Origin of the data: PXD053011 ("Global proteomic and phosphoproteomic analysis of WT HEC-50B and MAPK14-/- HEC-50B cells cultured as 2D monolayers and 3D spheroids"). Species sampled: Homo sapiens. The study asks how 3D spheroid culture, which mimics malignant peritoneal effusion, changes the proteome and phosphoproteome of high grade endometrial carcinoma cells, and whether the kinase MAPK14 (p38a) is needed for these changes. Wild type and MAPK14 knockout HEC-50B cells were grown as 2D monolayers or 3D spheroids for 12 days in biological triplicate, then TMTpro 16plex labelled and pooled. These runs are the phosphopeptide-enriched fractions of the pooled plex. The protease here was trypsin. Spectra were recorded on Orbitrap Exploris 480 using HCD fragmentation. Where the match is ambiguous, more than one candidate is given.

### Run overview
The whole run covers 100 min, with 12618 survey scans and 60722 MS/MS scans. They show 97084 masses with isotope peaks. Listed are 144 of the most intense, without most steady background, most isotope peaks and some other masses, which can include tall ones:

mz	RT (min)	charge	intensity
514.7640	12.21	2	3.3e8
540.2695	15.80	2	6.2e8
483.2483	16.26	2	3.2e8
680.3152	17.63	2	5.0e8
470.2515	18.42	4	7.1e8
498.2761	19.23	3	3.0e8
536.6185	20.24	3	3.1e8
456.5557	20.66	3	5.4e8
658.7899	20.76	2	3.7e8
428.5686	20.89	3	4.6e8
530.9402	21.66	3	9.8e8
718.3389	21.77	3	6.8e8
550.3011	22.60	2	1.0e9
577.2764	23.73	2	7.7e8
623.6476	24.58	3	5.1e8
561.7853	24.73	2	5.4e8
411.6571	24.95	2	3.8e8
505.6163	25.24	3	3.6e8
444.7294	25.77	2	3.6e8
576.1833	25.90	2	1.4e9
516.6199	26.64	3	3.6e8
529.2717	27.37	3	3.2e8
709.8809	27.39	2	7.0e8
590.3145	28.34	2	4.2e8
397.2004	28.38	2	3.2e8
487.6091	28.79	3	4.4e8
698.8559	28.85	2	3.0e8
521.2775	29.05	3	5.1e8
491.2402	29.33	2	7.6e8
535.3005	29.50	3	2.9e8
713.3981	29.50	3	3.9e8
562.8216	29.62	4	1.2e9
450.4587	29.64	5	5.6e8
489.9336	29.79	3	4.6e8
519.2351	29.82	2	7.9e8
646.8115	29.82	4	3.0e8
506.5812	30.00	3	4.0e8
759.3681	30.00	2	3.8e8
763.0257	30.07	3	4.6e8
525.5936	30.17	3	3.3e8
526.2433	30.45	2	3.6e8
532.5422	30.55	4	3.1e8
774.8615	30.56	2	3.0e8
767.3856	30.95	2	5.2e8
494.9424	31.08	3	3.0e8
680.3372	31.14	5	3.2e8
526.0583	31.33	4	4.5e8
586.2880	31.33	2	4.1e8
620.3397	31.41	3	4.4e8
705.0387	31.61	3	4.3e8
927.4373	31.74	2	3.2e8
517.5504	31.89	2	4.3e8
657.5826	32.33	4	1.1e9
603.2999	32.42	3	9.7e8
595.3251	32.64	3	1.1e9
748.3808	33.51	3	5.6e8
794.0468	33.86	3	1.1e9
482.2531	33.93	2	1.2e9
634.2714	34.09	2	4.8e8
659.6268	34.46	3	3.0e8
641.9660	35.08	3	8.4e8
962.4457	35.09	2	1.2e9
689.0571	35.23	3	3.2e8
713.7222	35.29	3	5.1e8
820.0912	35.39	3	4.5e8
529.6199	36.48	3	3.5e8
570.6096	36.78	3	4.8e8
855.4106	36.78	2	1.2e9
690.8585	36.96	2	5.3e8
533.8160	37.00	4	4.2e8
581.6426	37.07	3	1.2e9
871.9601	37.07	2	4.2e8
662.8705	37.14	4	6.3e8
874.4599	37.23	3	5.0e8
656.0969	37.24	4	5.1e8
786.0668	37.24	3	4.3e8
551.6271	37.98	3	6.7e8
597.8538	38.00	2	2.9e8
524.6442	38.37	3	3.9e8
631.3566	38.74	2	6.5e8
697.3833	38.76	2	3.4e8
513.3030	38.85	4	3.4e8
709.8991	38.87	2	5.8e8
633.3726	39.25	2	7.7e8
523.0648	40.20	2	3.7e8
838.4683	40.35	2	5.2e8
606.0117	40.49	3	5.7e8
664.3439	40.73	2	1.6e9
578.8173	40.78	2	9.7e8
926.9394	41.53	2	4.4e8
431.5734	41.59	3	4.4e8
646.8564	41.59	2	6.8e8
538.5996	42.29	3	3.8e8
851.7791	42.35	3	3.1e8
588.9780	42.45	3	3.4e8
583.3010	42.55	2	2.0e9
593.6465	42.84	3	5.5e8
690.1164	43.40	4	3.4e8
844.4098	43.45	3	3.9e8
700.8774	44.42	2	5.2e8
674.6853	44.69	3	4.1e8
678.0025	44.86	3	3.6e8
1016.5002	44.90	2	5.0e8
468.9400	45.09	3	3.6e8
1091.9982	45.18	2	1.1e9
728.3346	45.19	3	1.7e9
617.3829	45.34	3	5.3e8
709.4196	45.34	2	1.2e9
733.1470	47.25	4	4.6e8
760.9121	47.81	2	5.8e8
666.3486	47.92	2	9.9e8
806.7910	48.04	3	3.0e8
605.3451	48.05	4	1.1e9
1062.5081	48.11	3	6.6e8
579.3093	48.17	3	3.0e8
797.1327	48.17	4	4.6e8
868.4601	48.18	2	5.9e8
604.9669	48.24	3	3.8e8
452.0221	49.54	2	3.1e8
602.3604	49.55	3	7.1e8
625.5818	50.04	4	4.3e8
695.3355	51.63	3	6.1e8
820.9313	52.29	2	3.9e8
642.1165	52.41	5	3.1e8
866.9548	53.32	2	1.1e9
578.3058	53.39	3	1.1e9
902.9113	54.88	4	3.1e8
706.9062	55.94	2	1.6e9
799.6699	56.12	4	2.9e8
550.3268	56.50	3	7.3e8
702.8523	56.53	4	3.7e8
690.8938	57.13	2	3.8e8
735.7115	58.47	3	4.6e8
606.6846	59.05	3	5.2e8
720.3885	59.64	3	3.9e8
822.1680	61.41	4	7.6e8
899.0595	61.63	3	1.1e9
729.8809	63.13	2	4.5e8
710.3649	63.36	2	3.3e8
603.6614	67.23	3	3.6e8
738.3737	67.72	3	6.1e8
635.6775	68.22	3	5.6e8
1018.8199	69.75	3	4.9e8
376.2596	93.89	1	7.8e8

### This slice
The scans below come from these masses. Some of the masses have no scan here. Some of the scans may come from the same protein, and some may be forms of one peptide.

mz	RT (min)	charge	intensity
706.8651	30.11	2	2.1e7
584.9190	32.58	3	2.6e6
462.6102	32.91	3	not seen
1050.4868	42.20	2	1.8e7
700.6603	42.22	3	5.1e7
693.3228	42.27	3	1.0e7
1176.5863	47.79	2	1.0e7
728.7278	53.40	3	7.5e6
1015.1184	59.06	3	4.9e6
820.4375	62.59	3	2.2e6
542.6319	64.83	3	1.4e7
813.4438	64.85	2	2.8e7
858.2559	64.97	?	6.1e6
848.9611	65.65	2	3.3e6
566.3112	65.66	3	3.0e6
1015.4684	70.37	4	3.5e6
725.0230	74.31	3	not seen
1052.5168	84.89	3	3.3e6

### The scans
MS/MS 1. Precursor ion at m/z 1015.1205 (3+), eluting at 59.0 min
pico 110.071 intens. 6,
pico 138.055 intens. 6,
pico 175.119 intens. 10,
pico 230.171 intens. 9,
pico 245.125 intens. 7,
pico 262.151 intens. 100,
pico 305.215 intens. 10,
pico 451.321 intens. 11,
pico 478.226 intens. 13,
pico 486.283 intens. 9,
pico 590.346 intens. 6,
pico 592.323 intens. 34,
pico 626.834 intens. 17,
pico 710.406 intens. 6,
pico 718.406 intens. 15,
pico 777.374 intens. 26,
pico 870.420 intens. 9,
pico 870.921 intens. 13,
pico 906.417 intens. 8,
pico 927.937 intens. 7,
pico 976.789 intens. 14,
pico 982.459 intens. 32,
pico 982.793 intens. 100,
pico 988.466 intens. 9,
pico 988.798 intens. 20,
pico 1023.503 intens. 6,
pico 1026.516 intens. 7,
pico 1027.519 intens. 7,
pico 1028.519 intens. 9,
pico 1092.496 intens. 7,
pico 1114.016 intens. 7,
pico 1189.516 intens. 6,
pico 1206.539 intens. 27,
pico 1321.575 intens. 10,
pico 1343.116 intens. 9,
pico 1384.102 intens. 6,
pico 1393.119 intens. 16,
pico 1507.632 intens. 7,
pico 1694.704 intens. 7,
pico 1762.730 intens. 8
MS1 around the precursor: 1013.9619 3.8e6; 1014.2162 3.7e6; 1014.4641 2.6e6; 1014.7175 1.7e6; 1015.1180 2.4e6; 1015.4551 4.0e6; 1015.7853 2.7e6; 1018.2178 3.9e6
Marked peaks:
y(1) +R 175.119
y(2) +S 262.151
y(4) +TD 478.226
y(7) +GLE 777.374
y(8) +E 906.417
y(9) +W 1092.496
y(10) +N 1206.539
y(11) +D 1321.575
y(13) +GE 1507.632
b(3) +(tmtpro)-PST 590.346
b(4) +Q 718.406
b(6)++ +PR 486.283
b(8)++ +PD 592.323
y(2)-NH3 245.125
y(10)-NH3 1189.516
y(15)-H3PO4 1762.730
b(9)-H3PO4++ 626.834
b(13)-H3PO4++ 870.420
p-H3PO4+++ 982.459
tag ion 305.215
b(13)-H3PO4++ 13C 870.921
p-H3PO4+++ 13C 982.793
Match: (tmtpro)-PSTQPRPDS(ph)WGEDNWEGLETDSR (0.99)
Protein: N-terminal kinase-like protein (SCYL1, Q96KG9)

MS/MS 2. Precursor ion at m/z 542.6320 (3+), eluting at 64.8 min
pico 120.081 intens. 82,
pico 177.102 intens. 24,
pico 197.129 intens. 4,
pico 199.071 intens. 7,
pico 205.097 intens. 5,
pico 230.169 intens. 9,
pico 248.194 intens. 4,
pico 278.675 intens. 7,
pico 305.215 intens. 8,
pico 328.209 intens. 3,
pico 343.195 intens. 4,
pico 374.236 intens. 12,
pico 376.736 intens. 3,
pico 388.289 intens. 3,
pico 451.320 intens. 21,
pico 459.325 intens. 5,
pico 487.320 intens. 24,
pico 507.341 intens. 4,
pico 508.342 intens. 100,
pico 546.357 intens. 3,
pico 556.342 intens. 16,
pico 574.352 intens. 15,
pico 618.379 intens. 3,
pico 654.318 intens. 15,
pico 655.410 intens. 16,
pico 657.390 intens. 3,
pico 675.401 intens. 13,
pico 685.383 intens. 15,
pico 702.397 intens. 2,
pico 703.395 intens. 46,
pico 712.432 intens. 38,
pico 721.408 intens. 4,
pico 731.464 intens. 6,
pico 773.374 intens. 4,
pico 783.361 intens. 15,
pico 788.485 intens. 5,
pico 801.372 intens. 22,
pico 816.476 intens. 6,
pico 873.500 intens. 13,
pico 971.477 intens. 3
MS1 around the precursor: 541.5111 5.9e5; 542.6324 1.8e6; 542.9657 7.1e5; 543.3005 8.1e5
Marked peaks:
y(1) +K(tmtpro) 451.320
y(2) +G 508.342
y(3) +F 655.410
y(3)++ 328.209
y(4) +G 712.432
b(4) 801.372
b(6) +IG 971.477
b(2)-H3PO4 487.320
b(3)-H3PO4 574.352
b(3)-H2O 654.318
b(4)-H3PO4 703.395
b(4)-H2O 783.361
b(5)-H3PO4 816.476
b(6)-H3PO4 873.500
a(4) 773.374
int GF-CO 177.102
int GF 205.097
F immonium 120.081
tag ion 305.215
Match: (tmtpro)-S(ph)LSEIGFGK(tmtpro) (0.99)
Protein: Cyclin-dependent kinase 17 (CDK17, Q00537) (or a close relative)

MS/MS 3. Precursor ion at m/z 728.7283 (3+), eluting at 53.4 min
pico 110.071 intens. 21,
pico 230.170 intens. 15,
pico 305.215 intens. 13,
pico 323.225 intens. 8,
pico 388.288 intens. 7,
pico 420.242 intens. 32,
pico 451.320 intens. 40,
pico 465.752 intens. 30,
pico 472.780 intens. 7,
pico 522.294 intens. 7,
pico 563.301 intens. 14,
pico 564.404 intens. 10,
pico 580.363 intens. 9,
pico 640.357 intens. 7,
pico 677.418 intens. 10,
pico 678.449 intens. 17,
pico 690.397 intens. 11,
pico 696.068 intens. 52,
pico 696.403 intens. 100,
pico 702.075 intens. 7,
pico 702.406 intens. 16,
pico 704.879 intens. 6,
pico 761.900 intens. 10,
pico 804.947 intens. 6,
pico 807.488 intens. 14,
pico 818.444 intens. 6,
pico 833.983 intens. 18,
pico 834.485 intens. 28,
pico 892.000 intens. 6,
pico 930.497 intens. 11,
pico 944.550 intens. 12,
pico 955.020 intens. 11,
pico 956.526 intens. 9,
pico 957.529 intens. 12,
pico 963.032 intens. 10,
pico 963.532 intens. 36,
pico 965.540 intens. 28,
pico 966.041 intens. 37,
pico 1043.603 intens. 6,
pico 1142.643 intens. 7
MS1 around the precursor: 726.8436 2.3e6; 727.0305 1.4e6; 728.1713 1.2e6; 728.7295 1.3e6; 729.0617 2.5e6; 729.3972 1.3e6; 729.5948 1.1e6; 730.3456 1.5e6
Marked peaks:
y(1) +K(tmtpro) 451.320
y(2) +L 564.404
y(3) +N 678.449
y(4) +E 807.488
y(5) +H 944.550
y(5)++ 472.780
b(1) +(tmtpro)-N(deam) 420.242
y(12)-H3PO4++ 833.983
b(6)-H3PO4 930.497
b(6)-H3PO4++ 465.752
b(7)-H3PO4++ 522.294
b(8)-H3PO4 1142.643
b(9)-H3PO4++ 640.357
b(10)-H3PO4++ 704.879
b(11)-H3PO4++ 761.900
b(12)-H3PO4++ 818.444
p-H3PO4+++ 696.068
H immonium 110.071
tag ion 305.215
p-H3PO4+++ 13C 696.403
y(12)-H3PO4++ 13C 834.485
Match: (tmtpro)-N(deam)GS(ph)RLDIVHENLK(tmtpro) (0.90)
Protein: Cyclin-dependent kinase 17 (CDK17, Q00537)

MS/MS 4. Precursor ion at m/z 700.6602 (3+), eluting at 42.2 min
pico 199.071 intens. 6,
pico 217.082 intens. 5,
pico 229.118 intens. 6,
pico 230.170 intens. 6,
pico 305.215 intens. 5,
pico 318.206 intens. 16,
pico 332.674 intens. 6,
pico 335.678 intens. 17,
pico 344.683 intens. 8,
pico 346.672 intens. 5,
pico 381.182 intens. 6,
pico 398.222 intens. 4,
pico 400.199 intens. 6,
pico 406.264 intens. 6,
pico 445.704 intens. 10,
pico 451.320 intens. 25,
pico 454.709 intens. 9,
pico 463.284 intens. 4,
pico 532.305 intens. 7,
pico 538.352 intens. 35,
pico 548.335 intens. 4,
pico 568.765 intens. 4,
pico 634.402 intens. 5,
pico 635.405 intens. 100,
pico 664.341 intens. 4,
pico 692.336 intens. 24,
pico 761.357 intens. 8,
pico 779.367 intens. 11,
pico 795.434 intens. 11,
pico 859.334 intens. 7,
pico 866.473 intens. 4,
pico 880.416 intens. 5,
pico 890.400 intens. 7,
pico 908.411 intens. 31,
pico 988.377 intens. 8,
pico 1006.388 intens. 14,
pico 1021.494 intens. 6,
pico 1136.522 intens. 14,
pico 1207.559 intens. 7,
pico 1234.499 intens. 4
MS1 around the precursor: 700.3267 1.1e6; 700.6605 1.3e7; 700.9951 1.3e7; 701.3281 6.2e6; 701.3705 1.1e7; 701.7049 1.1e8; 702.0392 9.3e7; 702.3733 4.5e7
Marked peaks:
y(1) +K(tmtpro) 451.320
y(2) +S 538.352
y(3) +P 635.405
y(3)++ 318.206
y(4) +C(cam) 795.434
y(4)++ 398.222
y(5) +A 866.473
b(1) +(tmtpro)-T 406.264
b(2) +G 463.284
b(6) 1006.388
b(8) +LD 1234.499
b(3)-H3PO4 532.305
b(4)-H3PO4 692.336
b(5)-H3PO4 779.367
b(5)-H2O 859.334
b(6)-H3PO4 908.411
b(6)-H2O 988.377
b(7)-H3PO4 1021.494
b(8)-H3PO4 1136.522
b(9)-H3PO4 1207.559
int SE-H2O 199.071
int SE 217.082
int LD 229.118
tag ion 305.215
Match: (tmtpro)-TGS(ph)C(cam)SELDAC(cam)PSK(tmtpro) (0.99)
Protein: Kinesin-like protein KIF13A (KIF13A, Q9H1H9)

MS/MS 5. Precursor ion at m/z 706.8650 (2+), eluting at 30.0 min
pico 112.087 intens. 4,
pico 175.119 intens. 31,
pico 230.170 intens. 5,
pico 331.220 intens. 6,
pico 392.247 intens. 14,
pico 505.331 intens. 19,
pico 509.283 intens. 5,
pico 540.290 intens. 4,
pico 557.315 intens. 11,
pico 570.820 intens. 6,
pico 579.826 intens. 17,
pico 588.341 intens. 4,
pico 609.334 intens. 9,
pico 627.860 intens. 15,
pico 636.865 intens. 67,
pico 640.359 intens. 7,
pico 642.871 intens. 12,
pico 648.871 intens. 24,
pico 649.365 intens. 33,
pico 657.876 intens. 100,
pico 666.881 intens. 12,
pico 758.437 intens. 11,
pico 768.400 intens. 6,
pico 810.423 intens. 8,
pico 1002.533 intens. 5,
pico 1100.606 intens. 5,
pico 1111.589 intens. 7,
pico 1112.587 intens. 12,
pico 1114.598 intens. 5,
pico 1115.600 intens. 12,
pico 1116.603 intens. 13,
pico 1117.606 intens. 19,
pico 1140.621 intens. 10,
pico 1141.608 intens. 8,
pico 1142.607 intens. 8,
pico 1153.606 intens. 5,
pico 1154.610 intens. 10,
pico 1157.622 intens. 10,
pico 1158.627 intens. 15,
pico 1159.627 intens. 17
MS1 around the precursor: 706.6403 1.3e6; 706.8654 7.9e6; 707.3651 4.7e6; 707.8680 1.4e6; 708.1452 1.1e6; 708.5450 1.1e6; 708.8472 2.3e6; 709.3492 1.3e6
Marked peaks:
y(1) +R 175.119
y(2) +R 331.220
y(4) +PE 557.315
b(1) +(tmtpro)-S 392.247
b(2) +L 505.331
y(4)-NH3 540.290
y(7)-H3PO4 810.423
b(5)-H3PO4 758.437
b(8)-H3PO4++ 570.820
p-H3PO4++ 657.876
R-NH3 immonium 112.087
Match: (tmtpro)-SLPSS(ph)PERR (0.80) / (tmtpro)-SLPS(ph)SPERR (0.20)
Protein: Protein phosphatase 1 regulatory subunit 3D (PPP1R3D, O95685)

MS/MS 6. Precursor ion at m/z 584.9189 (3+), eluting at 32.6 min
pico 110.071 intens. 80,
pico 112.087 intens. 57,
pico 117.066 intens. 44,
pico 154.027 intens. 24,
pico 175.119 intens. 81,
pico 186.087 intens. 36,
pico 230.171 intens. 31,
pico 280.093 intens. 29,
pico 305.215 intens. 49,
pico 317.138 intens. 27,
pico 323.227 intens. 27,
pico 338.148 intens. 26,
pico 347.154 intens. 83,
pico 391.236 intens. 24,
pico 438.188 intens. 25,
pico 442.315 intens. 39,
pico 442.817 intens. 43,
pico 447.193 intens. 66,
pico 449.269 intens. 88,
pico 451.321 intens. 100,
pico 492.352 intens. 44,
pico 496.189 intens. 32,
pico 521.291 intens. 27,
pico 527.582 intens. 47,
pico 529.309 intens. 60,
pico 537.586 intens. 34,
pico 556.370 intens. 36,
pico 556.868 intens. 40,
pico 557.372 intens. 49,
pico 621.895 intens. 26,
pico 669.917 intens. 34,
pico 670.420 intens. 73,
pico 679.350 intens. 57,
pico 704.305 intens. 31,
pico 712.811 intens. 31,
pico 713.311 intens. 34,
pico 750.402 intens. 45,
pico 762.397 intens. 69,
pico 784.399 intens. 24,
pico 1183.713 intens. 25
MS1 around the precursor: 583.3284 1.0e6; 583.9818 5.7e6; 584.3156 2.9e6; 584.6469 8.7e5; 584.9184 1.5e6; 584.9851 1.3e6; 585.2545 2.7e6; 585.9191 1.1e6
Marked peaks: none made
Match: unidentified

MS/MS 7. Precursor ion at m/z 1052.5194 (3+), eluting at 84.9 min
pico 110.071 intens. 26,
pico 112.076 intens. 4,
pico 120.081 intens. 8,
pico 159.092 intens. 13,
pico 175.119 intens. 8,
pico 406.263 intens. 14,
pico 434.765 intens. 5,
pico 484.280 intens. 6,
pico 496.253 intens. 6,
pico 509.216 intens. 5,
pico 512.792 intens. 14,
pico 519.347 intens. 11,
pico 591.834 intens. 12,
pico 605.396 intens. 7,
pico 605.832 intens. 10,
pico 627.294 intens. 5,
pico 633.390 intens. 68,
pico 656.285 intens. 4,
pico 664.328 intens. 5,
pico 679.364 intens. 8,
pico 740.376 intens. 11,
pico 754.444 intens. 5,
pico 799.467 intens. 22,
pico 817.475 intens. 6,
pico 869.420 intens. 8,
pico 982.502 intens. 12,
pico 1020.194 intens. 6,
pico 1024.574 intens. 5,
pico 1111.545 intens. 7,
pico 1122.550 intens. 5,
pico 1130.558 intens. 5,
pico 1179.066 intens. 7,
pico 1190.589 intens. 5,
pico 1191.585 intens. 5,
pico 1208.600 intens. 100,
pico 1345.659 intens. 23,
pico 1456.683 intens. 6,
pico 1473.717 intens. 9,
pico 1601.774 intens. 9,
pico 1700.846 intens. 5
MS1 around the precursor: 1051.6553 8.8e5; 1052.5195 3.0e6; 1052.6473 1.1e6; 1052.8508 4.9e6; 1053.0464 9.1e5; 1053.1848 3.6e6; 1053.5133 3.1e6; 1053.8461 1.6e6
Marked peaks:
y(1) +R 175.119
y(4) +SSF 496.253
y(5) +M 627.294
y(6) +L 740.376
y(7) +E 869.420
y(8) +L 982.502
y(9) +E 1111.545
y(10) +P 1208.600
y(11) +H 1345.659
y(12) +Q 1473.717
y(13) +Q 1601.774
y(14) +V 1700.846
b(1) +(tmtpro)-T 406.263
b(2) +L 519.347
b(3) +N 633.390
b(8) 1122.550
y(10)-H2O 1190.589
y(11)-H2O++ 664.328
y(12)-NH3 1456.683
b(5)-H3PO4 799.467
b(8)-H3PO4 1024.574
a(3) 605.396
H immonium 110.071
F immonium 120.081
W immonium 159.092
y(10)-H2O 13C 1191.585
Match: (tmtpro)-TLNPS(ph)PAGWFVQQHPELELMSSFR (0.99)
Protein: Serine/threonine-protein kinase 11-interacting protein (STK11IP, Q8N1F8)

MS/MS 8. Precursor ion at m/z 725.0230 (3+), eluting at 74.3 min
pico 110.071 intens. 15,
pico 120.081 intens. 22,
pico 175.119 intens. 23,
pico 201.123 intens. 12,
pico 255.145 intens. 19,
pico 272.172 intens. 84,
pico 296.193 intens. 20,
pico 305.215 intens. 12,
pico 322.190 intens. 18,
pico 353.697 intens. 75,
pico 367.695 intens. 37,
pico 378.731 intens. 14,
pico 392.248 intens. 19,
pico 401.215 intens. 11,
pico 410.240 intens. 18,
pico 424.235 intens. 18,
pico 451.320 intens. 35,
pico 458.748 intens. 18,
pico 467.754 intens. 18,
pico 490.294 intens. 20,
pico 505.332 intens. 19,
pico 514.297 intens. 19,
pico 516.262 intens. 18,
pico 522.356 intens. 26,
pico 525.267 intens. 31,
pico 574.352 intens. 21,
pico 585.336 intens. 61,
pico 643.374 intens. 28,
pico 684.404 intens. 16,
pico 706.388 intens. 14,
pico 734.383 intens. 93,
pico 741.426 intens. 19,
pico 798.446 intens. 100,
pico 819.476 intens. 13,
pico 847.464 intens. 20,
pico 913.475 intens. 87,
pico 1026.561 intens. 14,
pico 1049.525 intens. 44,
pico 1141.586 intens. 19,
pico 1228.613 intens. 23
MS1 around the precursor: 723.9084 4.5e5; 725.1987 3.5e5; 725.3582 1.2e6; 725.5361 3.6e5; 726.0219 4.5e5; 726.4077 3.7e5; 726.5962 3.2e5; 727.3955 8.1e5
Marked peaks:
y(1) +R 175.119
y(2) +P 272.172
y(3) +E 401.215
y(4) +L 514.297
y(5) +A 585.336
y(6) +V 684.404
y(7) +G 741.426
y(8) +G 798.446
y(9) +D 913.475
y(10) +L 1026.561
y(11) +D 1141.586
y(12) +S 1228.613
b(1) +(tmtpro)-S 392.248
b(2) +L 505.332
y(2)-NH3 255.145
b(3)-H3PO4 574.352
b(4)-H3PO4 734.383
b(5)-H3PO4 847.464
b(7)-H3PO4 1049.525
int LS 201.123
tag ion 305.215
Match: (tmtpro)-SLS(ph)C(cam)LSDLDGGVALEPR (0.99)
Protein: Protein phosphatase 1 regulatory subunit 3D (PPP1R3D, O95685)

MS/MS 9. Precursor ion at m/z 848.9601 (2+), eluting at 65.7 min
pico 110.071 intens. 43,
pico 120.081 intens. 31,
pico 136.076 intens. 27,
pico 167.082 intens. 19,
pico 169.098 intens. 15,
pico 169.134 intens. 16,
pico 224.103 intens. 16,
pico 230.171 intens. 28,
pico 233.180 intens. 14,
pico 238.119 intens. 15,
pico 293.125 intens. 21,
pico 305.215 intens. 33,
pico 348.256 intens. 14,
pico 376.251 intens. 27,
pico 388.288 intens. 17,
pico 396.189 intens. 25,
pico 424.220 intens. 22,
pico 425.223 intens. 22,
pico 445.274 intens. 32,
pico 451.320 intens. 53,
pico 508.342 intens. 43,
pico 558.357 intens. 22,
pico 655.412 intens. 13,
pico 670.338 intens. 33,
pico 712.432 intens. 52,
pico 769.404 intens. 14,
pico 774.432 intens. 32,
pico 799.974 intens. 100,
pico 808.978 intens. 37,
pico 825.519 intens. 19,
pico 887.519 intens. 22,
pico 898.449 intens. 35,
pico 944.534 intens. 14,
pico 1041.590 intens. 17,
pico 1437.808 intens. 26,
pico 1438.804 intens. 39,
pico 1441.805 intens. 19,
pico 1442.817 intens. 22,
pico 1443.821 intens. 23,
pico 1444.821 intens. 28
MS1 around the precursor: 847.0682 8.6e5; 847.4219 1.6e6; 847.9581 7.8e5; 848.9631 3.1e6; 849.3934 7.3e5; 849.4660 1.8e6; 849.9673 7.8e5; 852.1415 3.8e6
Against scan 2, this peptide measures about 71.03 Da heavier. Recurring here: scan 2's y(1), y(2), y(3) and y(4).
Marked peaks:
y(1) +K(tmtpro) 451.320
y(2) +G 508.342
y(3) +F 655.412
y(4) +G 712.432
y(5) +I 825.519
y(7) +SE 1041.590
b(1) +(tmtpro)-A 376.251
b(2)-H3PO4 445.274
b(3)-H3PO4 558.357
b(5)-H3PO4 774.432
b(6)-H3PO4 887.519
b(7)-H3PO4 944.534
a(1) 348.256
p-H3PO4++ 799.974
F immonium 120.081
tag ion 305.215
Match: (tmtpro)-AS(ph)LSEIGFGK(tmtpro) (0.99)
Protein: Cyclin-dependent kinase 17 (CDK17, Q00537)

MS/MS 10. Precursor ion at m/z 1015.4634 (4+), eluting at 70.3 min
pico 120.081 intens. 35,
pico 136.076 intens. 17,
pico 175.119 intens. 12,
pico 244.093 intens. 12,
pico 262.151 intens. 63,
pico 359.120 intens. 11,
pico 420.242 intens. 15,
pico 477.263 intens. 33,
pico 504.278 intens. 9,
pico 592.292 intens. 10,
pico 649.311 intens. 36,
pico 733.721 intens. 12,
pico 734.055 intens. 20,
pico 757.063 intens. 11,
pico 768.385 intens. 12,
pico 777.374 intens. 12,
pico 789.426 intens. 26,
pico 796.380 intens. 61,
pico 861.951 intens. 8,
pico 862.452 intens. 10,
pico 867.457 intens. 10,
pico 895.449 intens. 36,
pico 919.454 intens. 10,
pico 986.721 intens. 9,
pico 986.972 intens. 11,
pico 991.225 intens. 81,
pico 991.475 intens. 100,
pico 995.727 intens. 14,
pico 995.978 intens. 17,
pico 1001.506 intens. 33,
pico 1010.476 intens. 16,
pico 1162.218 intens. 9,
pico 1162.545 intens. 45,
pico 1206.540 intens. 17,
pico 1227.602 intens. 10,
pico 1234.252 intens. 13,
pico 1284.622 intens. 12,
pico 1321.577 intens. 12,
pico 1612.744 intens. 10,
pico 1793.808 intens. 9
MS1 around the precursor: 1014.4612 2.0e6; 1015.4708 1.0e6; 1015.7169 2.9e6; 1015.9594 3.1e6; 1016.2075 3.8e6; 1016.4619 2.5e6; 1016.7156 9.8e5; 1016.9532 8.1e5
Marked peaks:
y(1) +R 175.119
y(2) +S 262.151
y(7) 777.374
y(10) +NWE 1206.540
y(11) +D 1321.577
b(2) +(tmtpro)-GD 477.263
int EDN 359.120
F immonium 120.081
Match: (tmtpro)-GDPFAT(ph)LSARPSTQPRPDSWGEDNWEGLETDSR (0.35) / (tmtpro)-GDPFATLSARPSTQPRPDS(ph)WGEDNWEGLETDSR (0.15) / (tmtpro)-GDPFATLS(ph)ARPSTQPRPDSWGEDNWEGLETDSR (0.05)
Protein: N-terminal kinase-like protein (SCYL1, Q96KG9), if the peptide is right

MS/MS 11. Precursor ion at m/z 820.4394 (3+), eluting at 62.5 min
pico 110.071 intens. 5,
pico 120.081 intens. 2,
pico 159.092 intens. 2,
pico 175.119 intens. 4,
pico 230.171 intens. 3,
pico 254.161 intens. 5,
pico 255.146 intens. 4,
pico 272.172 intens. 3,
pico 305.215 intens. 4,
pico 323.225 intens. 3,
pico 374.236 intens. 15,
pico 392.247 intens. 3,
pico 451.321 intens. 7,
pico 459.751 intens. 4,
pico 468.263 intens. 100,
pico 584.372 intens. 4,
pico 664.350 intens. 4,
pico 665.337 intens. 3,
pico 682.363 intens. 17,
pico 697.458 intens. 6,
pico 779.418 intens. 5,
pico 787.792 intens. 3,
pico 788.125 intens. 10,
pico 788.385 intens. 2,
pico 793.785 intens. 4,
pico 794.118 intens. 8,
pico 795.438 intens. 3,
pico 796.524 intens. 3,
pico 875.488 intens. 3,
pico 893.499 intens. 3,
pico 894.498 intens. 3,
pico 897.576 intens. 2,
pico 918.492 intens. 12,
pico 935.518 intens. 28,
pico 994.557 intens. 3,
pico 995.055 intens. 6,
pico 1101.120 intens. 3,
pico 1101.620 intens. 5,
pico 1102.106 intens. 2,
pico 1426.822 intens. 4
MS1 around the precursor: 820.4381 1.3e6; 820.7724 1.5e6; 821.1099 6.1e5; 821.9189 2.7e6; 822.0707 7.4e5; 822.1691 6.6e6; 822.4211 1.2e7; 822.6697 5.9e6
Marked peaks:
y(1) +R 175.119
y(2) +P 272.172
y(8) 935.518
y(8)++ 468.263
y(18)++ 994.557
b(4) 795.438
b(5) +V 894.498
y(2)-H2O 254.161
y(2)-NH3 255.146
y(6)-NH3 665.337
y(8)-NH3 918.492
y(8)-NH3++ 459.751
b(3)-H3PO4 584.372
b(3)-H2O 664.350
b(4)-H3PO4 697.458
b(5)-H3PO4 796.524
b(6)-H3PO4 897.576
b(11)-H3PO4 1426.822
p-H3PO4+++ 787.792
tag ion 305.215
y(18)++ 13C 995.055
Match: (tmtpro)-S(ph)PLLVTVVESDPRPQGQPR (0.90)
Protein: Protein TASOR 2 (TASOR2, Q5VWN6)

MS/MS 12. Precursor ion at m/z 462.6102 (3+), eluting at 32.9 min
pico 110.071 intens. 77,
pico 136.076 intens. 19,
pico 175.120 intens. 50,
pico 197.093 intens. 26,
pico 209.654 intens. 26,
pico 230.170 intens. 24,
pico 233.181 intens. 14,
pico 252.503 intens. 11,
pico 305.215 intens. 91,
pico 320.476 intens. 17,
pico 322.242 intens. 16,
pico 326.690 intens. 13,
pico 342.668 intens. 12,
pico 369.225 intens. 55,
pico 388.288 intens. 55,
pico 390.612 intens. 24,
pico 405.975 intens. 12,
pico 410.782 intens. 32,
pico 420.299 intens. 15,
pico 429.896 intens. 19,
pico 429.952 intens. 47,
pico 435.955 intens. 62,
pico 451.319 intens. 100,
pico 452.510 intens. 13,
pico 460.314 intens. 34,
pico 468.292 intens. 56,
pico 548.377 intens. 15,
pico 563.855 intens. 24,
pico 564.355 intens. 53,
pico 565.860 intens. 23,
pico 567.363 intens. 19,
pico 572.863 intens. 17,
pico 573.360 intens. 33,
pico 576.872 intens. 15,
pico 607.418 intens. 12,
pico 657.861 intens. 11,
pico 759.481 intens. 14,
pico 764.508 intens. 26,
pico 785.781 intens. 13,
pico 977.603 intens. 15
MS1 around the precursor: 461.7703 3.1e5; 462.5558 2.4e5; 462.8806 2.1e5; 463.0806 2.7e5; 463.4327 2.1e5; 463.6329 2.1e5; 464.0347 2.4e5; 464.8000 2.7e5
Marked peaks: none made
Match: no confident match

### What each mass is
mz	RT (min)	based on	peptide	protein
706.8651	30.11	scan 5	(tmtpro)-SLPSS(ph)PERR (site uncertain)	PPP1R3D
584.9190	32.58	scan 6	no label	-
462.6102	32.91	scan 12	no label	-
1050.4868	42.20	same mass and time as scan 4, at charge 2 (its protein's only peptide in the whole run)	(tmtpro)-TGS(ph)C(cam)SELDAC(cam)PSK(tmtpro)	KIF13A (rests on one peptide)
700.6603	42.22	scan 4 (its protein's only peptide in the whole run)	(tmtpro)-TGS(ph)C(cam)SELDAC(cam)PSK(tmtpro)	KIF13A (rests on one peptide)
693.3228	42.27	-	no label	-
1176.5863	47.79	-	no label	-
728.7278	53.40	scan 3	(tmtpro)-N(deam)GS(ph)RLDIVHENLK(tmtpro)	CDK17
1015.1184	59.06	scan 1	(tmtpro)-PSTQPRPDS(ph)WGEDNWEGLETDSR	SCYL1
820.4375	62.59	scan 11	(tmtpro)-S(ph)PLLVTVVESDPRPQGQPR	TASOR2
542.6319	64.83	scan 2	(tmtpro)-S(ph)LSEIGFGK(tmtpro)	CDK17 (or a close relative)
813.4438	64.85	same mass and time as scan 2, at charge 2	(tmtpro)-S(ph)LSEIGFGK(tmtpro)	CDK17 (or a close relative)
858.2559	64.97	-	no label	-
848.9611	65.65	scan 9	(tmtpro)-AS(ph)LSEIGFGK(tmtpro)	CDK17
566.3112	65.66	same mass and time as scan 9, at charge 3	(tmtpro)-AS(ph)LSEIGFGK(tmtpro)	CDK17
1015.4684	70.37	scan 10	(tmtpro)-GDPFAT(ph)LSARPSTQPRPDSWGEDNWEGLETDSR (only a guess)	SCYL1, if the peptide is right
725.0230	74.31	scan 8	(tmtpro)-SLS(ph)C(cam)LSDLDGGVALEPR	PPP1R3D
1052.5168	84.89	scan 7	(tmtpro)-TLNPS(ph)PAGWFVQQHPELELMSSFR	STK11IP

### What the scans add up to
- Scans 2, 3 and 9: 3 peptides of Cyclin-dependent kinase 17 (CDK17, Q00537). These scans cover residues 90-102 and 179-188 of its 523 residues. 1 of the peptides could also come from a close relative.
- Scans 5 and 8: 2 peptides of Protein phosphatase 1 regulatory subunit 3D (PPP1R3D, O95685). These scans cover residues 23-39 and 74-82 of its 299 residues.